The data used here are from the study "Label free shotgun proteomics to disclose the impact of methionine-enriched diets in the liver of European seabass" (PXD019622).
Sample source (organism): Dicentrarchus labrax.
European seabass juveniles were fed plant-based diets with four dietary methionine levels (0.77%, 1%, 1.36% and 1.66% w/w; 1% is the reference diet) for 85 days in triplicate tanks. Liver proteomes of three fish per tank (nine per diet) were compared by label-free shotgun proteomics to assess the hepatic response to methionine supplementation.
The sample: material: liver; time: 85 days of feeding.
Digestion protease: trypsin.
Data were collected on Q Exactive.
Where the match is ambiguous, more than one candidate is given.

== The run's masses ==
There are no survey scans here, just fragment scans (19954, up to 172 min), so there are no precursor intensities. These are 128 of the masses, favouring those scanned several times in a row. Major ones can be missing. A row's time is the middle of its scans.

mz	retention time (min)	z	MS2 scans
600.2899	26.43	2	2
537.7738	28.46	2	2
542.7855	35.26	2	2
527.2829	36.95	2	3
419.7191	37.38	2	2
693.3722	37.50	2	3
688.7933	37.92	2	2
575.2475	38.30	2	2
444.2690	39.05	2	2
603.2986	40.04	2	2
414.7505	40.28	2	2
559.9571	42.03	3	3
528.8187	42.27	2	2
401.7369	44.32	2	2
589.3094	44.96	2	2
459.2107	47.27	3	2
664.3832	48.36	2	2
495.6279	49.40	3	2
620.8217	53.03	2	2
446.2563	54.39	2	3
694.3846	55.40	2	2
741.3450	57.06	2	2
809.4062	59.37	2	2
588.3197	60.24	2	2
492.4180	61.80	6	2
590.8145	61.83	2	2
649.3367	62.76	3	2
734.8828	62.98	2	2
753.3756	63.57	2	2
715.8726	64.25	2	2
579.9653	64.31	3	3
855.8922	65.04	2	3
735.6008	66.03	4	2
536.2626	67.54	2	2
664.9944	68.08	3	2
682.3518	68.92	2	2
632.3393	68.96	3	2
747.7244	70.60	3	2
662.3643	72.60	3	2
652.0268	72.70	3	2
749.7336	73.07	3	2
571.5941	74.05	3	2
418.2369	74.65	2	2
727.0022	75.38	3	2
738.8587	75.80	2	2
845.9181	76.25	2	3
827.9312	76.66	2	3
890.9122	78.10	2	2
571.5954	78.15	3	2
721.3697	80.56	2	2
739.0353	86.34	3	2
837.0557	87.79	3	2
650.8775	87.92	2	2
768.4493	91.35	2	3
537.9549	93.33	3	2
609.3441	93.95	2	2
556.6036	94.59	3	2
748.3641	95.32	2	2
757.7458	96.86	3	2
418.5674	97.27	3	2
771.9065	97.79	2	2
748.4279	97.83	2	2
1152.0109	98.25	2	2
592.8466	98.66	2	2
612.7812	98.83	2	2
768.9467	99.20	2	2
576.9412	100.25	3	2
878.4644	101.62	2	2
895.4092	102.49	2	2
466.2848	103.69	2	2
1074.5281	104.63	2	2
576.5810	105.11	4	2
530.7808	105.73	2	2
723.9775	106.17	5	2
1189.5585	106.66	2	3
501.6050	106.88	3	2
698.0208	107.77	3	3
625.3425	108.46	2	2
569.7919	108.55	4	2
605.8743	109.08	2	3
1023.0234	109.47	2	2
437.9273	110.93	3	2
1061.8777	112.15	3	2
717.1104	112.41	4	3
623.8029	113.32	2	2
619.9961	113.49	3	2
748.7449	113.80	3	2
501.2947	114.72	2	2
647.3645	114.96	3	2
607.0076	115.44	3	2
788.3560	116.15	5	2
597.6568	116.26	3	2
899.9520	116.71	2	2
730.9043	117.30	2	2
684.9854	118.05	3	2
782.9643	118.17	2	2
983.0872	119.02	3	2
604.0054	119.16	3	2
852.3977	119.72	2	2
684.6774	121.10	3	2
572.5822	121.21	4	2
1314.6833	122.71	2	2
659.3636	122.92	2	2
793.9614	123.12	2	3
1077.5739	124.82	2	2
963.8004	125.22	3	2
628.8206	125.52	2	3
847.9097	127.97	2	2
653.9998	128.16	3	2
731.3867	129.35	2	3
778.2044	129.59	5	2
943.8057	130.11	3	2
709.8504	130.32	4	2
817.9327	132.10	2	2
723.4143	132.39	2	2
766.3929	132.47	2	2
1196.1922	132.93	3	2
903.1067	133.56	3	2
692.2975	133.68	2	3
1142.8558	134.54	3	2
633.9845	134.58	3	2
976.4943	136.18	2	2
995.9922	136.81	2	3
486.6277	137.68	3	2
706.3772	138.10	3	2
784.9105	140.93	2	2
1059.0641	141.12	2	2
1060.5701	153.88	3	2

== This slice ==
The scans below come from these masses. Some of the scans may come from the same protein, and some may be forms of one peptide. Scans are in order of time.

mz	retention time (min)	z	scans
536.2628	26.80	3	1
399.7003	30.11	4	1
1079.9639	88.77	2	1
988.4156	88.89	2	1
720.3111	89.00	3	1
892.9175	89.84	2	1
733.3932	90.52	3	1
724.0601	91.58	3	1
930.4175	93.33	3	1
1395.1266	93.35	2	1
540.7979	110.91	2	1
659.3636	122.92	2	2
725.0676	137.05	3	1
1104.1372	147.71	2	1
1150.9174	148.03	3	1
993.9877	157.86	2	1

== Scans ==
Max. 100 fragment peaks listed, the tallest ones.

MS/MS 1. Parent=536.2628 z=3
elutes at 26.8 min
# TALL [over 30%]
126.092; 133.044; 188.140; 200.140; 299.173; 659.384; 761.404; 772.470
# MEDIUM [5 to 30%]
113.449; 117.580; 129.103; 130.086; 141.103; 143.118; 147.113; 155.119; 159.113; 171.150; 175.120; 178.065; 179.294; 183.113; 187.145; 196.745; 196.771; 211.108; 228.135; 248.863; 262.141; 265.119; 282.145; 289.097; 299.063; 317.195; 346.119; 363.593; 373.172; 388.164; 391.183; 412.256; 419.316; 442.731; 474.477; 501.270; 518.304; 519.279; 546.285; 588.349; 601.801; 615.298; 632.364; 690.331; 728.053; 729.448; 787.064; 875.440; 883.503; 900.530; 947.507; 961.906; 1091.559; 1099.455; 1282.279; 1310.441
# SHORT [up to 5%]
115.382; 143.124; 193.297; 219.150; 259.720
What it could be:
  NLC(cam)QGSSVELKEDK | 99%
From: Cullin-9 (LOC127361208, A0A8P4KH06)
Interpreted peaks: y1-H2O+ at 129.103, y1-NH3+ at 130.086, immonium C(cam) at 133.044, y1+ at 147.113, a2+ at 200.140, b2-NH3+ at 211.108, b2+ at 228.135, y2+ at 262.141, internal C(cam)QG at 346.119, y3-H2O+ at 373.172, b3+ at 388.164, y3+ at 391.183, y4-H2O+ at 501.270, y4+ at 519.279, y10++ at 546.285, y11-NH3++ at 601.801, y5+ at 632.364, y12++ at 690.331, y6+ at 761.404, y8+ at 947.507, y10+ at 1091.559

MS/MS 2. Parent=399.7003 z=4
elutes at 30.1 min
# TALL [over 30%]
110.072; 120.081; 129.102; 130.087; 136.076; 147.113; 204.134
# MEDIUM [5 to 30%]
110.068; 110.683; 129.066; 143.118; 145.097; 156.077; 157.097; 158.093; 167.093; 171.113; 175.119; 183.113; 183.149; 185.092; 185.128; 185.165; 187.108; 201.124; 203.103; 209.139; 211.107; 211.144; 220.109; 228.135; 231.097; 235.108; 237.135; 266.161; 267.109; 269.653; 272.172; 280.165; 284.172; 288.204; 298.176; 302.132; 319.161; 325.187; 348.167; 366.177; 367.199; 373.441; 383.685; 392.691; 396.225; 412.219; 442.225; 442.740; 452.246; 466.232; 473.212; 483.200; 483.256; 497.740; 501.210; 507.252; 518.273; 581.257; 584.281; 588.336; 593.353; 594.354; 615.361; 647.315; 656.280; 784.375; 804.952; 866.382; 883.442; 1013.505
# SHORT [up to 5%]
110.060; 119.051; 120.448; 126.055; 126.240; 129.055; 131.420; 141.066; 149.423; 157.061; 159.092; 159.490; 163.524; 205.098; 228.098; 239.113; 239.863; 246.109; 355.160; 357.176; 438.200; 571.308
What it could be:
  SPLNATEVHESFHK | 99%
From: Acyl-coenzyme A oxidase (acox1, A0A8C4HYT9)
Interpreted peaks: immonium H at 110.072, immonium F at 120.081, y1-H2O+ at 129.102, y1-NH3+ at 130.087, y1+ at 147.113, a2+ at 157.097, b2+ at 185.092, y2-H2O+ at 266.161, b3-H2O+ at 280.165, y2+ at 284.172, b3+ at 298.176, internal PLN at 325.187, internal EVH-H2O at 348.167, internal EVH at 366.177, y6-H2O++ at 383.685, y6++ at 392.691, internal PLNA at 396.225, b4+ at 412.219, y7++ at 442.225, b5-NH3+ at 466.232, b5+ at 483.256, y8-H2O++ at 497.740, internal HESF at 501.210, y4+ at 518.273, y10-NH3++ at 584.281, y5+ at 647.315, y6+ at 784.375, y7+ at 883.442

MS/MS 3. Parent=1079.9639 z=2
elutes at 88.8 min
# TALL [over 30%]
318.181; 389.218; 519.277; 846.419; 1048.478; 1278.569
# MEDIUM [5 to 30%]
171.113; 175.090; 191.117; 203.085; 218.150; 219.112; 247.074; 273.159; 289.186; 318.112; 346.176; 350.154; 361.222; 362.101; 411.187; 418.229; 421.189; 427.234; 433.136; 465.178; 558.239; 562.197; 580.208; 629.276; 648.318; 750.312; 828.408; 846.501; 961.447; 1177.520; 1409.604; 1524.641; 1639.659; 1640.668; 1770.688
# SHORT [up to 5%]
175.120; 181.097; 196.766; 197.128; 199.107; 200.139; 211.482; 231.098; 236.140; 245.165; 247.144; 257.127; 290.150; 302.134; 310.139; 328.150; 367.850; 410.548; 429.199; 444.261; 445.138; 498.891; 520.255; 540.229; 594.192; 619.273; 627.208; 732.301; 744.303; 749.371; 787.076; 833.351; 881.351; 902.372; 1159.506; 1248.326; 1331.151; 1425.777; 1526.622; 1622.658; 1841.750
What it could be:
  AVFAMDDMTESDPTETEAAK | 99%
From: Succinate--CoA ligase [GDP-forming] subunit beta, mitochondrial (SUCLG2, A0A8P4GB30)
Interpreted peaks: b2+ at 171.113, internal AM-CO at 175.090, internal PT-H2O at 181.097, internal FA-CO at 191.117, internal PT at 199.107, y2-H2O+ at 200.139, internal AM at 203.085, y2+ at 218.150, internal FA at 219.112, internal TE at 231.098, internal MD at 247.074, internal VF at 247.144, y3+ at 289.186, internal TEA at 302.134, internal PTE-H2O at 310.139, internal AMD at 318.112, b3+ at 318.181, internal PTE at 328.150, internal FAM at 350.154, a4+ at 361.222, internal MDD at 362.101, b4+ at 389.218, y4+ at 418.229, internal PTET at 429.199, internal AMDD at 433.136, internal FAMD at 465.178, y5+ at 519.277, b5+ at 520.255, internal PTETE at 558.239, internal PTETEA at 629.276, y6+ at 648.318, b7-H2O+ at 732.301, y7+ at 749.371, b7+ at 750.312, y8-H2O+ at 828.408, y8+ at 846.419, b8+ at 881.351, y9+ at 961.447, y10+ at 1048.478, y11-H2O+ at 1159.506, y11+ at 1177.520, y12+ at 1278.569, y13+ at 1409.604, y14+ at 1524.641, y15+ at 1639.659, y15+ isotope at 1640.668, y16+ at 1770.688, y17+ at 1841.750

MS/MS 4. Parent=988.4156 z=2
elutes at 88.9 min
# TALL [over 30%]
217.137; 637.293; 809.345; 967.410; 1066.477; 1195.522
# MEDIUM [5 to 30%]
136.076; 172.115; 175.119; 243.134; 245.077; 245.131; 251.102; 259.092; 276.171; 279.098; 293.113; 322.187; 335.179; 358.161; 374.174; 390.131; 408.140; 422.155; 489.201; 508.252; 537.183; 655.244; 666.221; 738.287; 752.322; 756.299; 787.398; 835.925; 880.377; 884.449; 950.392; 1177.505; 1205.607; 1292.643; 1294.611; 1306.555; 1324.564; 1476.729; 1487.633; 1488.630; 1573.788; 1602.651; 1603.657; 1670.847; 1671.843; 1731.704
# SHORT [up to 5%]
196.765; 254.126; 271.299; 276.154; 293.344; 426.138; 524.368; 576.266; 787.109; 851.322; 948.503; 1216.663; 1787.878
What it could be:
  MLEDYEEVSAGDEGEFR | 99%
From: Cullin-9 (LOC127361208, A0A8P4KH06)
Interpreted peaks: immonium Y at 136.076, y1+ at 175.119, a2+ at 217.137, internal LE at 243.134, internal ED at 245.077, b2+ at 245.131, internal DY-CO at 251.102, internal EE at 259.092, internal DY at 279.098, internal YE at 293.113, y2+ at 322.187, internal LED at 358.161, b3+ at 374.174, internal EDY-H2O at 390.131, internal EDY at 408.140, internal YEE at 422.155, b4+ at 489.201, y4+ at 508.252, internal EDYE at 537.183, y5+ at 637.293, y6+ at 752.322, y7+ at 809.345, y8+ at 880.377, y9-NH3+ at 950.392, y9+ at 967.410, y10+ at 1066.477, y11-H2O+ at 1177.505, y11+ at 1195.522, y12-H2O+ at 1306.555, y12+ at 1324.564, y13+ at 1487.633, y13+ isotope at 1488.630, y14+ at 1602.651, y14+ isotope at 1603.657, y15+ at 1731.704

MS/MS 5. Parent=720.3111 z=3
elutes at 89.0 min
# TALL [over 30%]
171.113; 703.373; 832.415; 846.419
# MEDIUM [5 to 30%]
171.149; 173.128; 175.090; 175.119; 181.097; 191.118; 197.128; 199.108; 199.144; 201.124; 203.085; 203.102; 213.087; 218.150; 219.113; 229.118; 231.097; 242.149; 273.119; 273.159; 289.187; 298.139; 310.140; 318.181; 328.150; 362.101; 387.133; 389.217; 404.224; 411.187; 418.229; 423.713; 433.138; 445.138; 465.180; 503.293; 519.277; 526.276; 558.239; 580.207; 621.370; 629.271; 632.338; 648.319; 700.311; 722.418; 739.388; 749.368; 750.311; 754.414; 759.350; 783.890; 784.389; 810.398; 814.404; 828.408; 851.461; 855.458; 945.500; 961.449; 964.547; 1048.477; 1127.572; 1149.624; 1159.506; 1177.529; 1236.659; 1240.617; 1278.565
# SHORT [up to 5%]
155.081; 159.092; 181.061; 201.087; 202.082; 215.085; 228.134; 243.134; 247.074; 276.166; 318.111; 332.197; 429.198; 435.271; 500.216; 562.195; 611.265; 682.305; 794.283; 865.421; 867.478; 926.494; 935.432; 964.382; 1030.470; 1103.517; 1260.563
The same neutral mass as scan 3, at another charge and at about the same time. Recurring here: that scan's y5+, y6+, y7+, y8+, y9+, y10+, y11+ and y12+.
What it could be:
  AVFAMDDMTESDPTETEAAK | 99%
From: Succinate--CoA ligase [GDP-forming] subunit beta, mitochondrial (SUCLG2, A0A8P4GB30)
Interpreted peaks: b2+ at 171.113, y2-NH3+ at 201.124, y2+ at 218.150, y3+ at 289.187, internal PTE-H2O at 310.140, internal AMD at 318.111, b3+ at 318.181, internal PTE at 328.150, internal MDD at 362.101, b4+ at 389.217, y4+ at 418.229, y8++ at 423.713, internal PTET at 429.198, internal AMDD at 433.138, internal FAMD at 465.180, y5+ at 519.277, internal PTETE at 558.239, y6+ at 648.319, y7+ at 749.368, b7+ at 750.311, y8-H2O+ at 828.408, y8+ at 846.419, y9+ at 961.449, b9-H2O+ at 964.382, y10-H2O+ at 1030.470, y10+ at 1048.477, y11-H2O+ at 1159.506, y11+ at 1177.529, y12-H2O+ at 1260.563, y12+ at 1278.565
Likely co-fragmented peptide: VVLSNATPYVTFK/2 at m/z 719.90, with b2+ at 199.144, y6+ at 754.414, y7+ at 855.458, y8+ at 926.494, b9+ at 945.500, y10+ at 1127.572

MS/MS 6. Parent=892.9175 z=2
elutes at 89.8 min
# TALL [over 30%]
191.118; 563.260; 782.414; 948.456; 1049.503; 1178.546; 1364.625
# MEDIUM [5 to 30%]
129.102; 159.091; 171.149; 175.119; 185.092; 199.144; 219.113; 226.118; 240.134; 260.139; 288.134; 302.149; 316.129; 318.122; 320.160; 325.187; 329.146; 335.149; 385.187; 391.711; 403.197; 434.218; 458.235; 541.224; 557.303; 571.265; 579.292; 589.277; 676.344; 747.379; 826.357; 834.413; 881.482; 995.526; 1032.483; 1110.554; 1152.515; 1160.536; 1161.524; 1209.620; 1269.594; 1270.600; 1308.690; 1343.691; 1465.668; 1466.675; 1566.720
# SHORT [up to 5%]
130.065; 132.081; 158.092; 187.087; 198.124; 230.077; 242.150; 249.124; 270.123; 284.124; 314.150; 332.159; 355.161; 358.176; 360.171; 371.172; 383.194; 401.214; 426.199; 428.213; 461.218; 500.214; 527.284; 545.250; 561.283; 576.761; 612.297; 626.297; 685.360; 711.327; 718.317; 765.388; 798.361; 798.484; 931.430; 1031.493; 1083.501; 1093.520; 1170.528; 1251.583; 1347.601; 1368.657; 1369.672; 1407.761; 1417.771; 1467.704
What it could be:
  AFTTWETNSAIEVC(cam)R | 99%
From: Acyl-coenzyme A oxidase (acox1, A0A8C4HYT9)
Interpreted peaks: y1-NH3+ at 158.092, immonium W at 159.091, y1+ at 175.119, a2+ at 191.118, b2+ at 219.113, internal FT at 249.124, internal TW-CO at 260.139, internal TW-H2O at 270.123, internal TW at 288.134, b3-H2O+ at 302.149, internal WE at 316.129, y2-NH3+ at 318.122, b3+ at 320.160, y2+ at 335.149, b4-H2O+ at 403.197, y3+ at 434.218, y4-H2O+ at 545.250, y4+ at 563.260, b5-H2O+ at 589.277, y5+ at 676.344, b6-H2O+ at 718.317, y6+ at 747.379, y7+ at 834.413, y8-NH3+ at 931.430, y8+ at 948.456, y9-H2O+ at 1031.493, y9-NH3+ at 1032.483, y9+ at 1049.503, y10-H2O+ at 1160.536, y10-NH3+ at 1161.524, y10+ at 1178.546, y11-NH3+ at 1347.601, y11+ at 1364.625, y12+ at 1465.668, y12+ isotope at 1466.675, y13+ at 1566.720
Likely co-fragmented peptide: EKPQEADGIDSVVVVDNVPQVGPER/3 at m/z 892.79, with y3+ at 401.214, y4+ at 458.235, y5+ at 557.303, b5+ at 612.297, y6+ at 685.360, y7+ at 782.414, b7+ at 798.361, y8+ at 881.482, y9+ at 995.526, b10+ at 1083.501, y10+ at 1110.554, b11+ at 1170.528, y11+ at 1209.620, b12+ at 1269.594, y12+ at 1308.690, b13+ at 1368.657, y13+ at 1407.761

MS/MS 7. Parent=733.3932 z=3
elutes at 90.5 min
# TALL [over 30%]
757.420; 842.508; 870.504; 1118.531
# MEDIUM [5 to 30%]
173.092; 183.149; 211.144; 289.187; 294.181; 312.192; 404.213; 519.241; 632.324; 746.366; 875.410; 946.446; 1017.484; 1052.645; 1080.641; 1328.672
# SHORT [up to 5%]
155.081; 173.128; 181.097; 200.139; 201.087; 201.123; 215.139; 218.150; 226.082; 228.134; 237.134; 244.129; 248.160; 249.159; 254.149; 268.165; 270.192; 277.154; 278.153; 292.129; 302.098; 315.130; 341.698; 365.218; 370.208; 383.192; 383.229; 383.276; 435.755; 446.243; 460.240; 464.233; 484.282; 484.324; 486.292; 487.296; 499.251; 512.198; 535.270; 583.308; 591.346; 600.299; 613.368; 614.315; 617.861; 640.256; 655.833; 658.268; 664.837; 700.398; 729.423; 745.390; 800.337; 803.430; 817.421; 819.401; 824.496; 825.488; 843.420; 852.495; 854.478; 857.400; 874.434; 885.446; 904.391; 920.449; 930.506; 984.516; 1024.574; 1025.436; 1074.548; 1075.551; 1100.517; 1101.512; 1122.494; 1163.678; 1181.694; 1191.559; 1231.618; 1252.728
What it could be:
  RILTESGLPITAAENLDDAAK | 99%
From: Succinate--CoA ligase [GDP-forming] subunit beta, mitochondrial (SUCLG2, A0A8P4GB30)
Interpreted peaks: internal TA-H2O at 155.081, internal TA at 173.092, internal LP-CO at 183.149, y2-H2O+ at 200.139, internal AE at 201.087, y2-NH3+ at 201.123, internal LP at 211.144, internal LT at 215.139, y2+ at 218.150, internal NL at 228.134, internal TAA at 244.129, internal GLP at 268.165, b2+ at 270.192, y3+ at 289.187, internal PIT-H2O at 294.181, internal DDA at 302.098, internal PIT at 312.192, internal AEN at 315.130, b6-H2O++ at 341.698, b7-H2O++ at 370.208, internal PITA at 383.229, b3+ at 383.276, y4+ at 404.213, b8++ at 435.755, b9++ at 484.282, b4+ at 484.324, y5+ at 519.241, internal PITAAE at 583.308, b11++ at 591.346, b5+ at 613.368, y6-H2O+ at 614.315, b12-H2O++ at 617.861, y6+ at 632.324, y13-H2O++ at 655.833, y13++ at 664.837, b6+ at 700.398, a7+ at 729.423, y7+ at 746.366, b7+ at 757.420, a8+ at 842.508, b8-H2O+ at 852.495, y8-H2O+ at 857.400, b8+ at 870.504, y8+ at 875.410, y9+ at 946.446, y10+ at 1017.484, a10+ at 1052.645, b10+ at 1080.641, y11-H2O+ at 1100.517, y11-NH3+ at 1101.512, y11+ at 1118.531, b11-H2O+ at 1163.678, b11+ at 1181.694, y12+ at 1231.618, b12+ at 1252.728, y13+ at 1328.672

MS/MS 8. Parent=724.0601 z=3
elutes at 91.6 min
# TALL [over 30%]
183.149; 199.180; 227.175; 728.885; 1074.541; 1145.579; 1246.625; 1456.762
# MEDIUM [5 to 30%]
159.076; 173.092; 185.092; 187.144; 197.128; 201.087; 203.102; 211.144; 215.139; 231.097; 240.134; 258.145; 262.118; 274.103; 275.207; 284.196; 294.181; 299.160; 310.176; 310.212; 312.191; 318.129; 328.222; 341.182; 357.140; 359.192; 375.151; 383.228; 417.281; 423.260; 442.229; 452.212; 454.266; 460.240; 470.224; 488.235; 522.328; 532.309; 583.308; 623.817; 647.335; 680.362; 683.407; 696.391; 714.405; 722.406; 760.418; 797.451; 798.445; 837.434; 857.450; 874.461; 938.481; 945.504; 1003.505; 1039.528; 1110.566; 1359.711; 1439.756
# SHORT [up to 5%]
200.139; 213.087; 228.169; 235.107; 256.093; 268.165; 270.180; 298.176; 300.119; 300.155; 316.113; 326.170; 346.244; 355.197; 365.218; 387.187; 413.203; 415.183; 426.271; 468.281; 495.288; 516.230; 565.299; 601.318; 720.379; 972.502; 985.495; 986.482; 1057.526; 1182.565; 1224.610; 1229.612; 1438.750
What it could be:
  ILTESGLPITAAENLDDAAKK | 99%
From: Succinate--CoA ligase [GDP-forming] subunit beta, mitochondrial (SUCLG2, A0A8P4GB30)
Interpreted peaks: internal TA at 173.092, internal LP-CO at 183.149, internal LT-CO at 187.144, internal LT-H2O at 197.128, a2+ at 199.180, internal AK at 200.139, internal AE at 201.087, internal TE-CO at 203.102, internal LP at 211.144, internal TE-H2O at 213.087, internal LT at 215.139, b2+ at 227.175, internal TE at 231.097, internal ESG-H2O at 256.093, y5-NH3++ at 258.145, internal GLP at 268.165, internal ESG at 274.103, y2+ at 275.207, internal PIT-H2O at 294.181, internal TES-H2O at 300.119, b3-H2O+ at 310.212, internal PIT at 312.191, internal TES at 318.129, b3+ at 328.222, y3+ at 346.244, internal SGLP at 355.197, internal TESG at 375.151, internal PITA at 383.228, internal ESGL at 387.187, internal LDDA at 415.183, y4+ at 417.281, internal PITAA at 454.266, y5+ at 532.309, b6-H2O+ at 583.308, b6+ at 601.318, y12++ at 623.817, y6+ at 647.335, y13++ at 680.362, b7-H2O+ at 696.391, b7+ at 714.405, y14++ at 728.885, y7+ at 760.418, y17++ at 857.450, y8+ at 874.461, y19++ at 972.502, y9-H2O+ at 985.495, y9-NH3+ at 986.482, y9+ at 1003.505, y10+ at 1074.541, y11+ at 1145.579, y12+ at 1246.625, y13+ at 1359.711, y14-H2O+ at 1438.750, y14-H2O+ isotope at 1439.756, y14+ at 1456.762

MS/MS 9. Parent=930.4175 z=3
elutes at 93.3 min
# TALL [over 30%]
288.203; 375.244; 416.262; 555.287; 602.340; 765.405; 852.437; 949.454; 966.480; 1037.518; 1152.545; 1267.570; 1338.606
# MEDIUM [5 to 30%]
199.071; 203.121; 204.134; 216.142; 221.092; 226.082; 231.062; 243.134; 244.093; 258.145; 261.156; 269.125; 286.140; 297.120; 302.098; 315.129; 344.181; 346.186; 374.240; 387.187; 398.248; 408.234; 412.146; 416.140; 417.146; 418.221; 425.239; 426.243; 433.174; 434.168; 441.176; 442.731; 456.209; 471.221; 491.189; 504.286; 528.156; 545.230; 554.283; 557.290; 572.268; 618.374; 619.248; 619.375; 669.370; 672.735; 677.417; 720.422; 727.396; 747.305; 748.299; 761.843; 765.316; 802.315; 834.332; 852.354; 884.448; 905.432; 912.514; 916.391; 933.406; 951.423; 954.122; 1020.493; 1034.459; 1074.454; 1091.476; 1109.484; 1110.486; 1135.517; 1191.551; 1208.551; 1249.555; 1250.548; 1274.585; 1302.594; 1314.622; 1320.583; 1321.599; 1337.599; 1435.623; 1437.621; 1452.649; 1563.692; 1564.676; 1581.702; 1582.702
What it could be:
  YGSGSGQQSVTGVENADDANSYWQIR | 99%
From: MIR domain-containing protein (sdf2l1, A0A8C4IP12)
Interpreted peaks: b2+ at 221.092, internal EN-H2O at 226.082, internal DD at 231.062, internal EN at 244.093, internal VTG at 258.145, internal GVE at 286.140, y2+ at 288.203, internal ENA-H2O at 297.120, internal ADD at 302.098, internal ENA at 315.129, internal TGVE at 387.187, y3-H2O+ at 398.248, internal NADD at 416.140, y3+ at 416.262, b5-H2O+ at 434.168, b6-H2O+ at 491.189, y4+ at 602.340, b7-H2O+ at 619.248, b8-H2O+ at 747.305, b8+ at 765.316, y5+ at 765.405, b9-H2O+ at 834.332, b9+ at 852.354, y6+ at 852.437, b10-H2O+ at 933.406, y7-NH3+ at 949.454, b10+ at 951.423, y7+ at 966.480, y8-NH3+ at 1020.493, b11-H2O+ at 1034.459, y8+ at 1037.518, b12-H2O+ at 1091.476, b12+ at 1109.484, b12+ isotope at 1110.486, y9-NH3+ at 1135.517, y9+ at 1152.545, b13+ at 1208.551, y10-H2O+ at 1249.555, y10-NH3+ at 1250.548, y10+ at 1267.570, b14-NH3+ at 1320.583, b14+ at 1337.599, y11+ at 1338.606, y12-NH3+ at 1435.623, y12+ at 1452.649, y13-H2O+ at 1563.692, y13-NH3+ at 1564.676, y13+ at 1581.702, y13+ isotope at 1582.702

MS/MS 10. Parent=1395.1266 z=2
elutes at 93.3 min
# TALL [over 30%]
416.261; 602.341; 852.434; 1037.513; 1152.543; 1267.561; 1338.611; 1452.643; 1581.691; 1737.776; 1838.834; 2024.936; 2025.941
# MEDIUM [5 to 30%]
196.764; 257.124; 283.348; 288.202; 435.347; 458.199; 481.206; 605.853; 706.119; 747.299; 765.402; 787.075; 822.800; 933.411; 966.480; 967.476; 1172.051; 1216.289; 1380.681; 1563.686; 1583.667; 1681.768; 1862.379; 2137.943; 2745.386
The same neutral mass as scan 9, at another charge and at about the same time. Shared peaks include scan 9's y6+, y7+, y8+, y9+, y10+, y11+, y12+ and y13+.
What it could be:
  YGSGSGQQSVTGVENADDANSYWQIR | 99%
From: MIR domain-containing protein (sdf2l1, A0A8C4IP12)
Interpreted peaks: internal QQ at 257.124, y2+ at 288.202, y3+ at 416.261, y4+ at 602.341, b8-H2O+ at 747.299, y5+ at 765.402, y6+ at 852.434, b10-H2O+ at 933.411, y7+ at 966.480, y7+ isotope at 967.476, y8+ at 1037.513, y9+ at 1152.543, y10+ at 1267.561, y11+ at 1338.611, y12+ at 1452.643, y13-H2O+ at 1563.686, y13+ at 1581.691, y15+ at 1737.776, y16+ at 1838.834, y18+ at 2024.936, y18+ isotope at 2025.941

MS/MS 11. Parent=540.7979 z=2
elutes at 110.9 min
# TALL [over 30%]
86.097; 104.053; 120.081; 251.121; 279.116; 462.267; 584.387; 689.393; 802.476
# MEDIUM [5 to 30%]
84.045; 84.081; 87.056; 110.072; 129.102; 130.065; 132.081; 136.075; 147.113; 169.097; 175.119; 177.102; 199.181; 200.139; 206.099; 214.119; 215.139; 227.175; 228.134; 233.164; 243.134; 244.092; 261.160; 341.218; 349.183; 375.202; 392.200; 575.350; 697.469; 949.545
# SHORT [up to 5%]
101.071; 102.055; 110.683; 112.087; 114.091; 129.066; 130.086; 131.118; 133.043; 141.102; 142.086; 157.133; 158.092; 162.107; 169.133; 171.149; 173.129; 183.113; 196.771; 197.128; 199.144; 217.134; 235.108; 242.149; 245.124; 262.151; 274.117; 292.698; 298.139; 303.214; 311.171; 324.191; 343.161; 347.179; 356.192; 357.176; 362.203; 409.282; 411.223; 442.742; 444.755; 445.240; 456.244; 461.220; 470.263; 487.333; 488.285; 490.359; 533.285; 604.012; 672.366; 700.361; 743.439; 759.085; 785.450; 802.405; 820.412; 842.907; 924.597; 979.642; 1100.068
What it could be:
  MFLNLLSSR | 99%
From: GTP-binding protein 1 (gtpbp1l, A0A8P4KST7)
Interpreted peaks: immonium L/I at 86.097, immonium N at 87.056, immonium M at 104.053, immonium R-NH3 at 112.087, immonium F at 120.081, y1-NH3+ at 158.092, y1+ at 175.119, internal LL-CO at 199.181, internal LN-CO at 200.139, internal LL at 227.175, internal LN at 228.134, internal FL-CO at 233.164, y2-NH3+ at 245.124, a2+ at 251.121, internal FL at 261.160, y2+ at 262.151, b2+ at 279.116, internal LNL at 341.218, y3+ at 349.183, internal FLN at 375.202, b3+ at 392.200, y4-NH3+ at 445.240, y4+ at 462.267, internal FLNL at 488.285, y5+ at 575.350, y6-NH3+ at 672.366, y6+ at 689.393, y7-NH3+ at 785.450, y7+ at 802.476, y8+ at 949.545
Likely co-fragmented peptide: VNEILQNILPALKR/3 at m/z 541.00, with b2+ at 214.119, y2+ at 303.214, b3+ at 343.161, b4+ at 456.244, y4+ at 487.333, y5+ at 584.387, y6+ at 697.469, y8+ at 924.597

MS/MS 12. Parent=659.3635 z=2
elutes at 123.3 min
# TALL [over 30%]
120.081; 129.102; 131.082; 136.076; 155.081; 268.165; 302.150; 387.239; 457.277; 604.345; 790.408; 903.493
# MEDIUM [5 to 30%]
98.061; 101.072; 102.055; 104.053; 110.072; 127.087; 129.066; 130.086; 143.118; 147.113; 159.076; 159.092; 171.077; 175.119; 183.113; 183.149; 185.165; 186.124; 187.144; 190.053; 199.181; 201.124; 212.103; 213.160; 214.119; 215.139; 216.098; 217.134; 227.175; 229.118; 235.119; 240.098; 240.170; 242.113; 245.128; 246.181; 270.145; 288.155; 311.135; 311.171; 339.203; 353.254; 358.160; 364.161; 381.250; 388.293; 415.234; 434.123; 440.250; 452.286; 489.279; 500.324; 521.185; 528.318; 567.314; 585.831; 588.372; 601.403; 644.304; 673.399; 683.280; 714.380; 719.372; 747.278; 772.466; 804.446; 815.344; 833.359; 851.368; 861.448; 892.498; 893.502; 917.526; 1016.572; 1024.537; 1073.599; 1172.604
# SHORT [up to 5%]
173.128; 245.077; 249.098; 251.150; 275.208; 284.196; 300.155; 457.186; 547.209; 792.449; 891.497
What it could be:
  FPGILADFPNVK | 99%
From: Glutathione S-transferase (gsta.1, A0A8C4DC55)
Interpreted peaks: immonium F at 120.081, y1-H2O+ at 129.102, y1-NH3+ at 130.086, y1+ at 147.113, a2+ at 217.134, b2+ at 245.128, y2+ at 246.181, internal PGI at 268.165, internal GIL at 284.196, internal LAD at 300.155, b3+ at 302.150, internal PNV at 311.171, internal PGIL at 381.250, a4+ at 387.239, b4+ at 415.234, y4-NH3+ at 440.250, internal PGILA at 452.286, y4+ at 457.277, a5+ at 500.324, b5+ at 528.318, internal PGILAD at 567.314, y11++ at 585.831, y5+ at 604.345, b7+ at 714.380, y6+ at 719.372, y7+ at 790.408, b8+ at 861.448, y8+ at 903.493, y9+ at 1016.572, y10+ at 1073.599

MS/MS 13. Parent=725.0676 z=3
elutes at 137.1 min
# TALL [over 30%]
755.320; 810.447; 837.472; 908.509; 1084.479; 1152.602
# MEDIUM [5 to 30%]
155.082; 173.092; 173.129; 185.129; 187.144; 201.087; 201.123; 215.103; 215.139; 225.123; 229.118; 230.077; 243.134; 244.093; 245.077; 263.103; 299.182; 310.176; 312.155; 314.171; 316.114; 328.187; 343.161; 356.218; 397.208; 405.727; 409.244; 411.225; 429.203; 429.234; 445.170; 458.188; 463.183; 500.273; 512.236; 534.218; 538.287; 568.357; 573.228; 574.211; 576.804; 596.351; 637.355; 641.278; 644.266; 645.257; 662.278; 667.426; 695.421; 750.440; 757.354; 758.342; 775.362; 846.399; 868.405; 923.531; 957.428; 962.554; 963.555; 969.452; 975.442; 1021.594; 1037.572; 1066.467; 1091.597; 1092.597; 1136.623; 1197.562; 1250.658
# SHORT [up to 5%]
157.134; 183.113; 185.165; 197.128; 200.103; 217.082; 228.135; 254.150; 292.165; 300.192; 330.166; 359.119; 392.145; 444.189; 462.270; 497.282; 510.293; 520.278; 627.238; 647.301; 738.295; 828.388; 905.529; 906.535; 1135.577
What it could be:
  AARPTVVDINDLASLVEVYK | 99%
From: Acyl-coenzyme A oxidase (acox1, A0A8C4HYT9)
Interpreted peaks: internal LA-CO at 157.134, internal TV-CO at 173.129, internal TV-H2O at 183.113, internal LA at 185.129, internal TV at 201.123, internal VD at 215.103, internal IN at 228.135, internal DI at 229.118, internal ND at 230.077, y2-H2O+ at 292.165, b3+ at 299.182, internal TVV at 300.192, y2+ at 310.176, internal VVD at 314.171, internal VDI at 328.187, internal DIN at 343.161, b8++ at 405.727, y3+ at 409.244, internal SLVE at 429.234, internal DIND at 458.188, b9++ at 462.270, b5+ at 497.282, y4-H2O+ at 520.278, y4+ at 538.287, a6+ at 568.357, b11++ at 576.804, b6+ at 596.351, y5+ at 637.355, a7+ at 667.426, b7+ at 695.421, y6+ at 750.440, b8+ at 810.447, y7+ at 837.472, y8+ at 908.509, b9+ at 923.531, y9+ at 1021.594, b10+ at 1037.572, b11-NH3+ at 1135.577, y10+ at 1136.623, b11+ at 1152.602, y11+ at 1250.658

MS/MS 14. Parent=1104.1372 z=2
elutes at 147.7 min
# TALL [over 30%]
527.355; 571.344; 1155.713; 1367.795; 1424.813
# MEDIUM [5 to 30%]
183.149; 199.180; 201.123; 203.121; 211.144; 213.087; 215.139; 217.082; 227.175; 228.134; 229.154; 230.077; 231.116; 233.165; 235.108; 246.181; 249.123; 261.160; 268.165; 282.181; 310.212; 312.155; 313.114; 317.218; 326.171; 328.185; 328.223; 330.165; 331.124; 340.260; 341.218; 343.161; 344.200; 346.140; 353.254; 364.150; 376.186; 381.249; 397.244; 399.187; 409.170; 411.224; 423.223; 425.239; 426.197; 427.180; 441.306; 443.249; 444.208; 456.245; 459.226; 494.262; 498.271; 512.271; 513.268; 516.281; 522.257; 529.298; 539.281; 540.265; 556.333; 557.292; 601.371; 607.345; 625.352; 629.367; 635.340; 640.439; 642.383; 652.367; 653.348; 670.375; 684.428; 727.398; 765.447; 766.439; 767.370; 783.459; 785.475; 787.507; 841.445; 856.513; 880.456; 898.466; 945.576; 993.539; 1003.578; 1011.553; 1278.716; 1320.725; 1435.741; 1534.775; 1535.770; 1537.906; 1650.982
What it could be:
  LNDTLLLGPDPLGTFIPIAVK | 99%
From: GTP-binding protein 1 (gtpbp1l, A0A8P4KST7)
Interpreted peaks: internal PL-CO at 183.149, internal LL-CO at 199.180, internal PL at 211.144, internal PD at 213.087, internal TL at 215.139, internal DT at 217.082, internal LL at 227.175, b2+ at 228.134, y2-NH3+ at 229.154, internal ND at 230.077, internal FI-CO at 233.165, y2+ at 246.181, internal TF at 249.123, internal FI at 261.160, internal LGP at 268.165, internal PIA at 282.181, internal TLL-H2O at 310.212, internal DTL-H2O at 312.155, internal NDT-H2O at 313.114, y3+ at 317.218, internal DPL at 326.171, internal TLL at 328.223, internal DTL at 330.165, internal NDT at 331.124, internal LLL at 340.260, b3+ at 343.161, internal LLGP at 381.249, internal PDPL at 423.223, b4-H2O+ at 426.197, b4-NH3+ at 427.180, internal TLLL at 441.306, internal DTLL at 443.249, b4+ at 444.208, internal PLGTF at 516.281, y5+ at 527.355, a5+ at 529.298, b5-H2O+ at 539.281, b5-NH3+ at 540.265, b5+ at 557.292, internal PLGTFI at 629.367, y6+ at 640.439, a6+ at 642.383, b6-H2O+ at 652.367, b6-NH3+ at 653.348, b6+ at 670.375, b7-H2O+ at 765.447, b7-NH3+ at 766.439, b7+ at 783.459, y7+ at 787.507, y9+ at 945.576, y11+ at 1155.713, y13+ at 1367.795, y14+ at 1424.813, y15+ at 1537.906, y16+ at 1650.982

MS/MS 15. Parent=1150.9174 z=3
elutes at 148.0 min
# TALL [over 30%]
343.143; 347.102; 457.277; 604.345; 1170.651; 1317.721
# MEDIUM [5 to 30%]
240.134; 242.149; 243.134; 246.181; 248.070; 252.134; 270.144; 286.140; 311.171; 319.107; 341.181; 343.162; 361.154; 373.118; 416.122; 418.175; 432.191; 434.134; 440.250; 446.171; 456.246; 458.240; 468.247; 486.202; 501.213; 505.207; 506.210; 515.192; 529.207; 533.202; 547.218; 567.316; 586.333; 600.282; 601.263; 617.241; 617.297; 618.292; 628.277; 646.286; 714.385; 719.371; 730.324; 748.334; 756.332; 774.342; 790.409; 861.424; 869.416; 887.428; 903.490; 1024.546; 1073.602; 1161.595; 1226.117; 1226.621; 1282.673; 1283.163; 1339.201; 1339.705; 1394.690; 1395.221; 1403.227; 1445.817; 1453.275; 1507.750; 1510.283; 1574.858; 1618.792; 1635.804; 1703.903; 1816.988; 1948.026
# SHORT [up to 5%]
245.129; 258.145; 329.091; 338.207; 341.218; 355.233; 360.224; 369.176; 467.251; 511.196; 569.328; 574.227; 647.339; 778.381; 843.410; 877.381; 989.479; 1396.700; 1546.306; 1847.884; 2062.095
Relative to scan 12, this peptide measures about 2133.02 Da heavier. The peaks in common include scan 12's y2+, y4+, y5+, y6+, y7+, y8+ and y10+.
What it could be:
  LSC(cam)ADVQLLEC(cam)TLMLEEKFPGILADFPNVK | 99%
From: Glutathione S-transferase (gsta.1, A0A8C4DC55)
Interpreted peaks: internal EK-H2O at 240.134, internal QL at 242.149, internal LE at 243.134, internal FP at 245.129, y2+ at 246.181, internal SC(cam) at 248.070, internal EK at 258.145, internal ADV at 286.140, internal PNV at 311.171, internal SC(cam)A at 319.107, internal VQL at 341.218, b3-H2O+ at 343.143, internal DVQ at 343.162, internal C(cam)AD at 347.102, internal QLL at 355.233, y3+ at 360.224, b3+ at 361.154, b4+ at 432.191, internal SC(cam)AD at 434.134, y4-NH3+ at 440.250, internal C(cam)ADV at 446.171, internal DVQL at 456.246, y4+ at 457.277, internal FPNV at 458.240, internal C(cam)TLM at 506.210, b5-H2O+ at 529.207, b5+ at 547.218, internal PGILAD at 567.316, y5+ at 604.345, a6+ at 618.292, b6-H2O+ at 628.277, b6+ at 646.286, y6+ at 719.371, b7-H2O+ at 756.332, b7+ at 774.342, y7+ at 790.409, b8-H2O+ at 869.416, b8+ at 887.428, y8+ at 903.490, y10+ at 1073.602, y20++ at 1161.595, y11+ at 1170.651, y21++ at 1226.117, y21++ isotope at 1226.621, y12+ at 1317.721, y23++ at 1339.201, y23++ isotope at 1339.705, y24++ at 1403.227, y13+ at 1445.817, y26++ at 1510.283, y14+ at 1574.858, y15+ at 1703.903, y16+ at 1816.988, y17+ at 1948.026

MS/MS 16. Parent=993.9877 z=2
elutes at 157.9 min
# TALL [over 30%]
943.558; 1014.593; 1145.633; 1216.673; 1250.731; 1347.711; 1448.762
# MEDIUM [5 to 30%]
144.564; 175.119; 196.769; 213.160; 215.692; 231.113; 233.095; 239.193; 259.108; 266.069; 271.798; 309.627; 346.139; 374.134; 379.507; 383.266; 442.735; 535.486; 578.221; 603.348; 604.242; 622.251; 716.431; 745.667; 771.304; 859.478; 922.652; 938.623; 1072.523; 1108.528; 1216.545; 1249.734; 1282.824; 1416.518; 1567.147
What it could be:
  EFDFTMAMANLISELVR | 99%
From: Cullin-9 (LOC127361208, A0A8P4KH06)
Interpreted peaks: y1+ at 175.119, internal LV at 213.160, internal TM at 233.095, b2-H2O+ at 259.108, b3-H2O+ at 374.134, y5+ at 603.348, b5-H2O+ at 622.251, y6+ at 716.431, b6+ at 771.304, y8+ at 943.558, y9+ at 1014.593, y10+ at 1145.633, y11+ at 1216.673, y12+ at 1347.711, y13+ at 1448.762

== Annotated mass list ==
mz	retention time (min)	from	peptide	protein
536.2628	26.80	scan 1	NLC(cam)QGSSVELKEDK	Cullin-9 (A0A8P4KH06)
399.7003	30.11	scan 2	SPLNATEVHESFHK	acox1
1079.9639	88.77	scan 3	AVFAMDDMTESDPTETEAAK	SUCLG2
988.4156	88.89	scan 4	MLEDYEEVSAGDEGEFR	Cullin-9 (A0A8P4KH06)
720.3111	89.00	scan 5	AVFAMDDMTESDPTETEAAK	SUCLG2
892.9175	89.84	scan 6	AFTTWETNSAIEVC(cam)R	acox1
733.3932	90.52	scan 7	RILTESGLPITAAENLDDAAK	SUCLG2
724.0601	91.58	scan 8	ILTESGLPITAAENLDDAAKK	SUCLG2
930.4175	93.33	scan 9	YGSGSGQQSVTGVENADDANSYWQIR	sdf2l1
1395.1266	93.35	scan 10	YGSGSGQQSVTGVENADDANSYWQIR	sdf2l1
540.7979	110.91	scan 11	MFLNLLSSR	gtpbp1l
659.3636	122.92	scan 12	FPGILADFPNVK	gsta.1
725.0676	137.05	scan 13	AARPTVVDINDLASLVEVYK	acox1
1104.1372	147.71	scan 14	LNDTLLLGPDPLGTFIPIAVK	gtpbp1l
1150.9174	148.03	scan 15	LSC(cam)ADVQLLEC(cam)TLMLEEKFPGILADFPNVK	gsta.1
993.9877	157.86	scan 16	EFDFTMAMANLISELVR	Cullin-9 (A0A8P4KH06)

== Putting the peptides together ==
- Scans 1, 4 and 16: 3 peptides of Cullin-9 (LOC127361208, A0A8P4KH06). These scans cover residues 391-407, 510-526 and 1268-1281 of its 2653 residues.
- Scans 2, 6 and 13: 3 peptides of Acyl-coenzyme A oxidase (acox1, A0A8C4HYT9). These scans cover residues 381-395, 471-490 and 641-654 of its 663 residues.
- Scans 3, 5, 7 and 8: 3 peptides of Succinate--CoA ligase [GDP-forming] subunit beta, mitochondrial (SUCLG2, A0A8P4GB30). These scans cover residues 281-300 and 412-433 of its 440 residues.
- Scans 11 and 14: 2 peptides of GTP-binding protein 1 (gtpbp1l, A0A8P4KST7). These scans cover residues 377-385 and 422-442 of its 674 residues.
- Scans 12 and 15: 2 peptides of Glutathione S-transferase (gsta.1, A0A8C4DC55). These scans cover residues 149-178 of its 223 residues.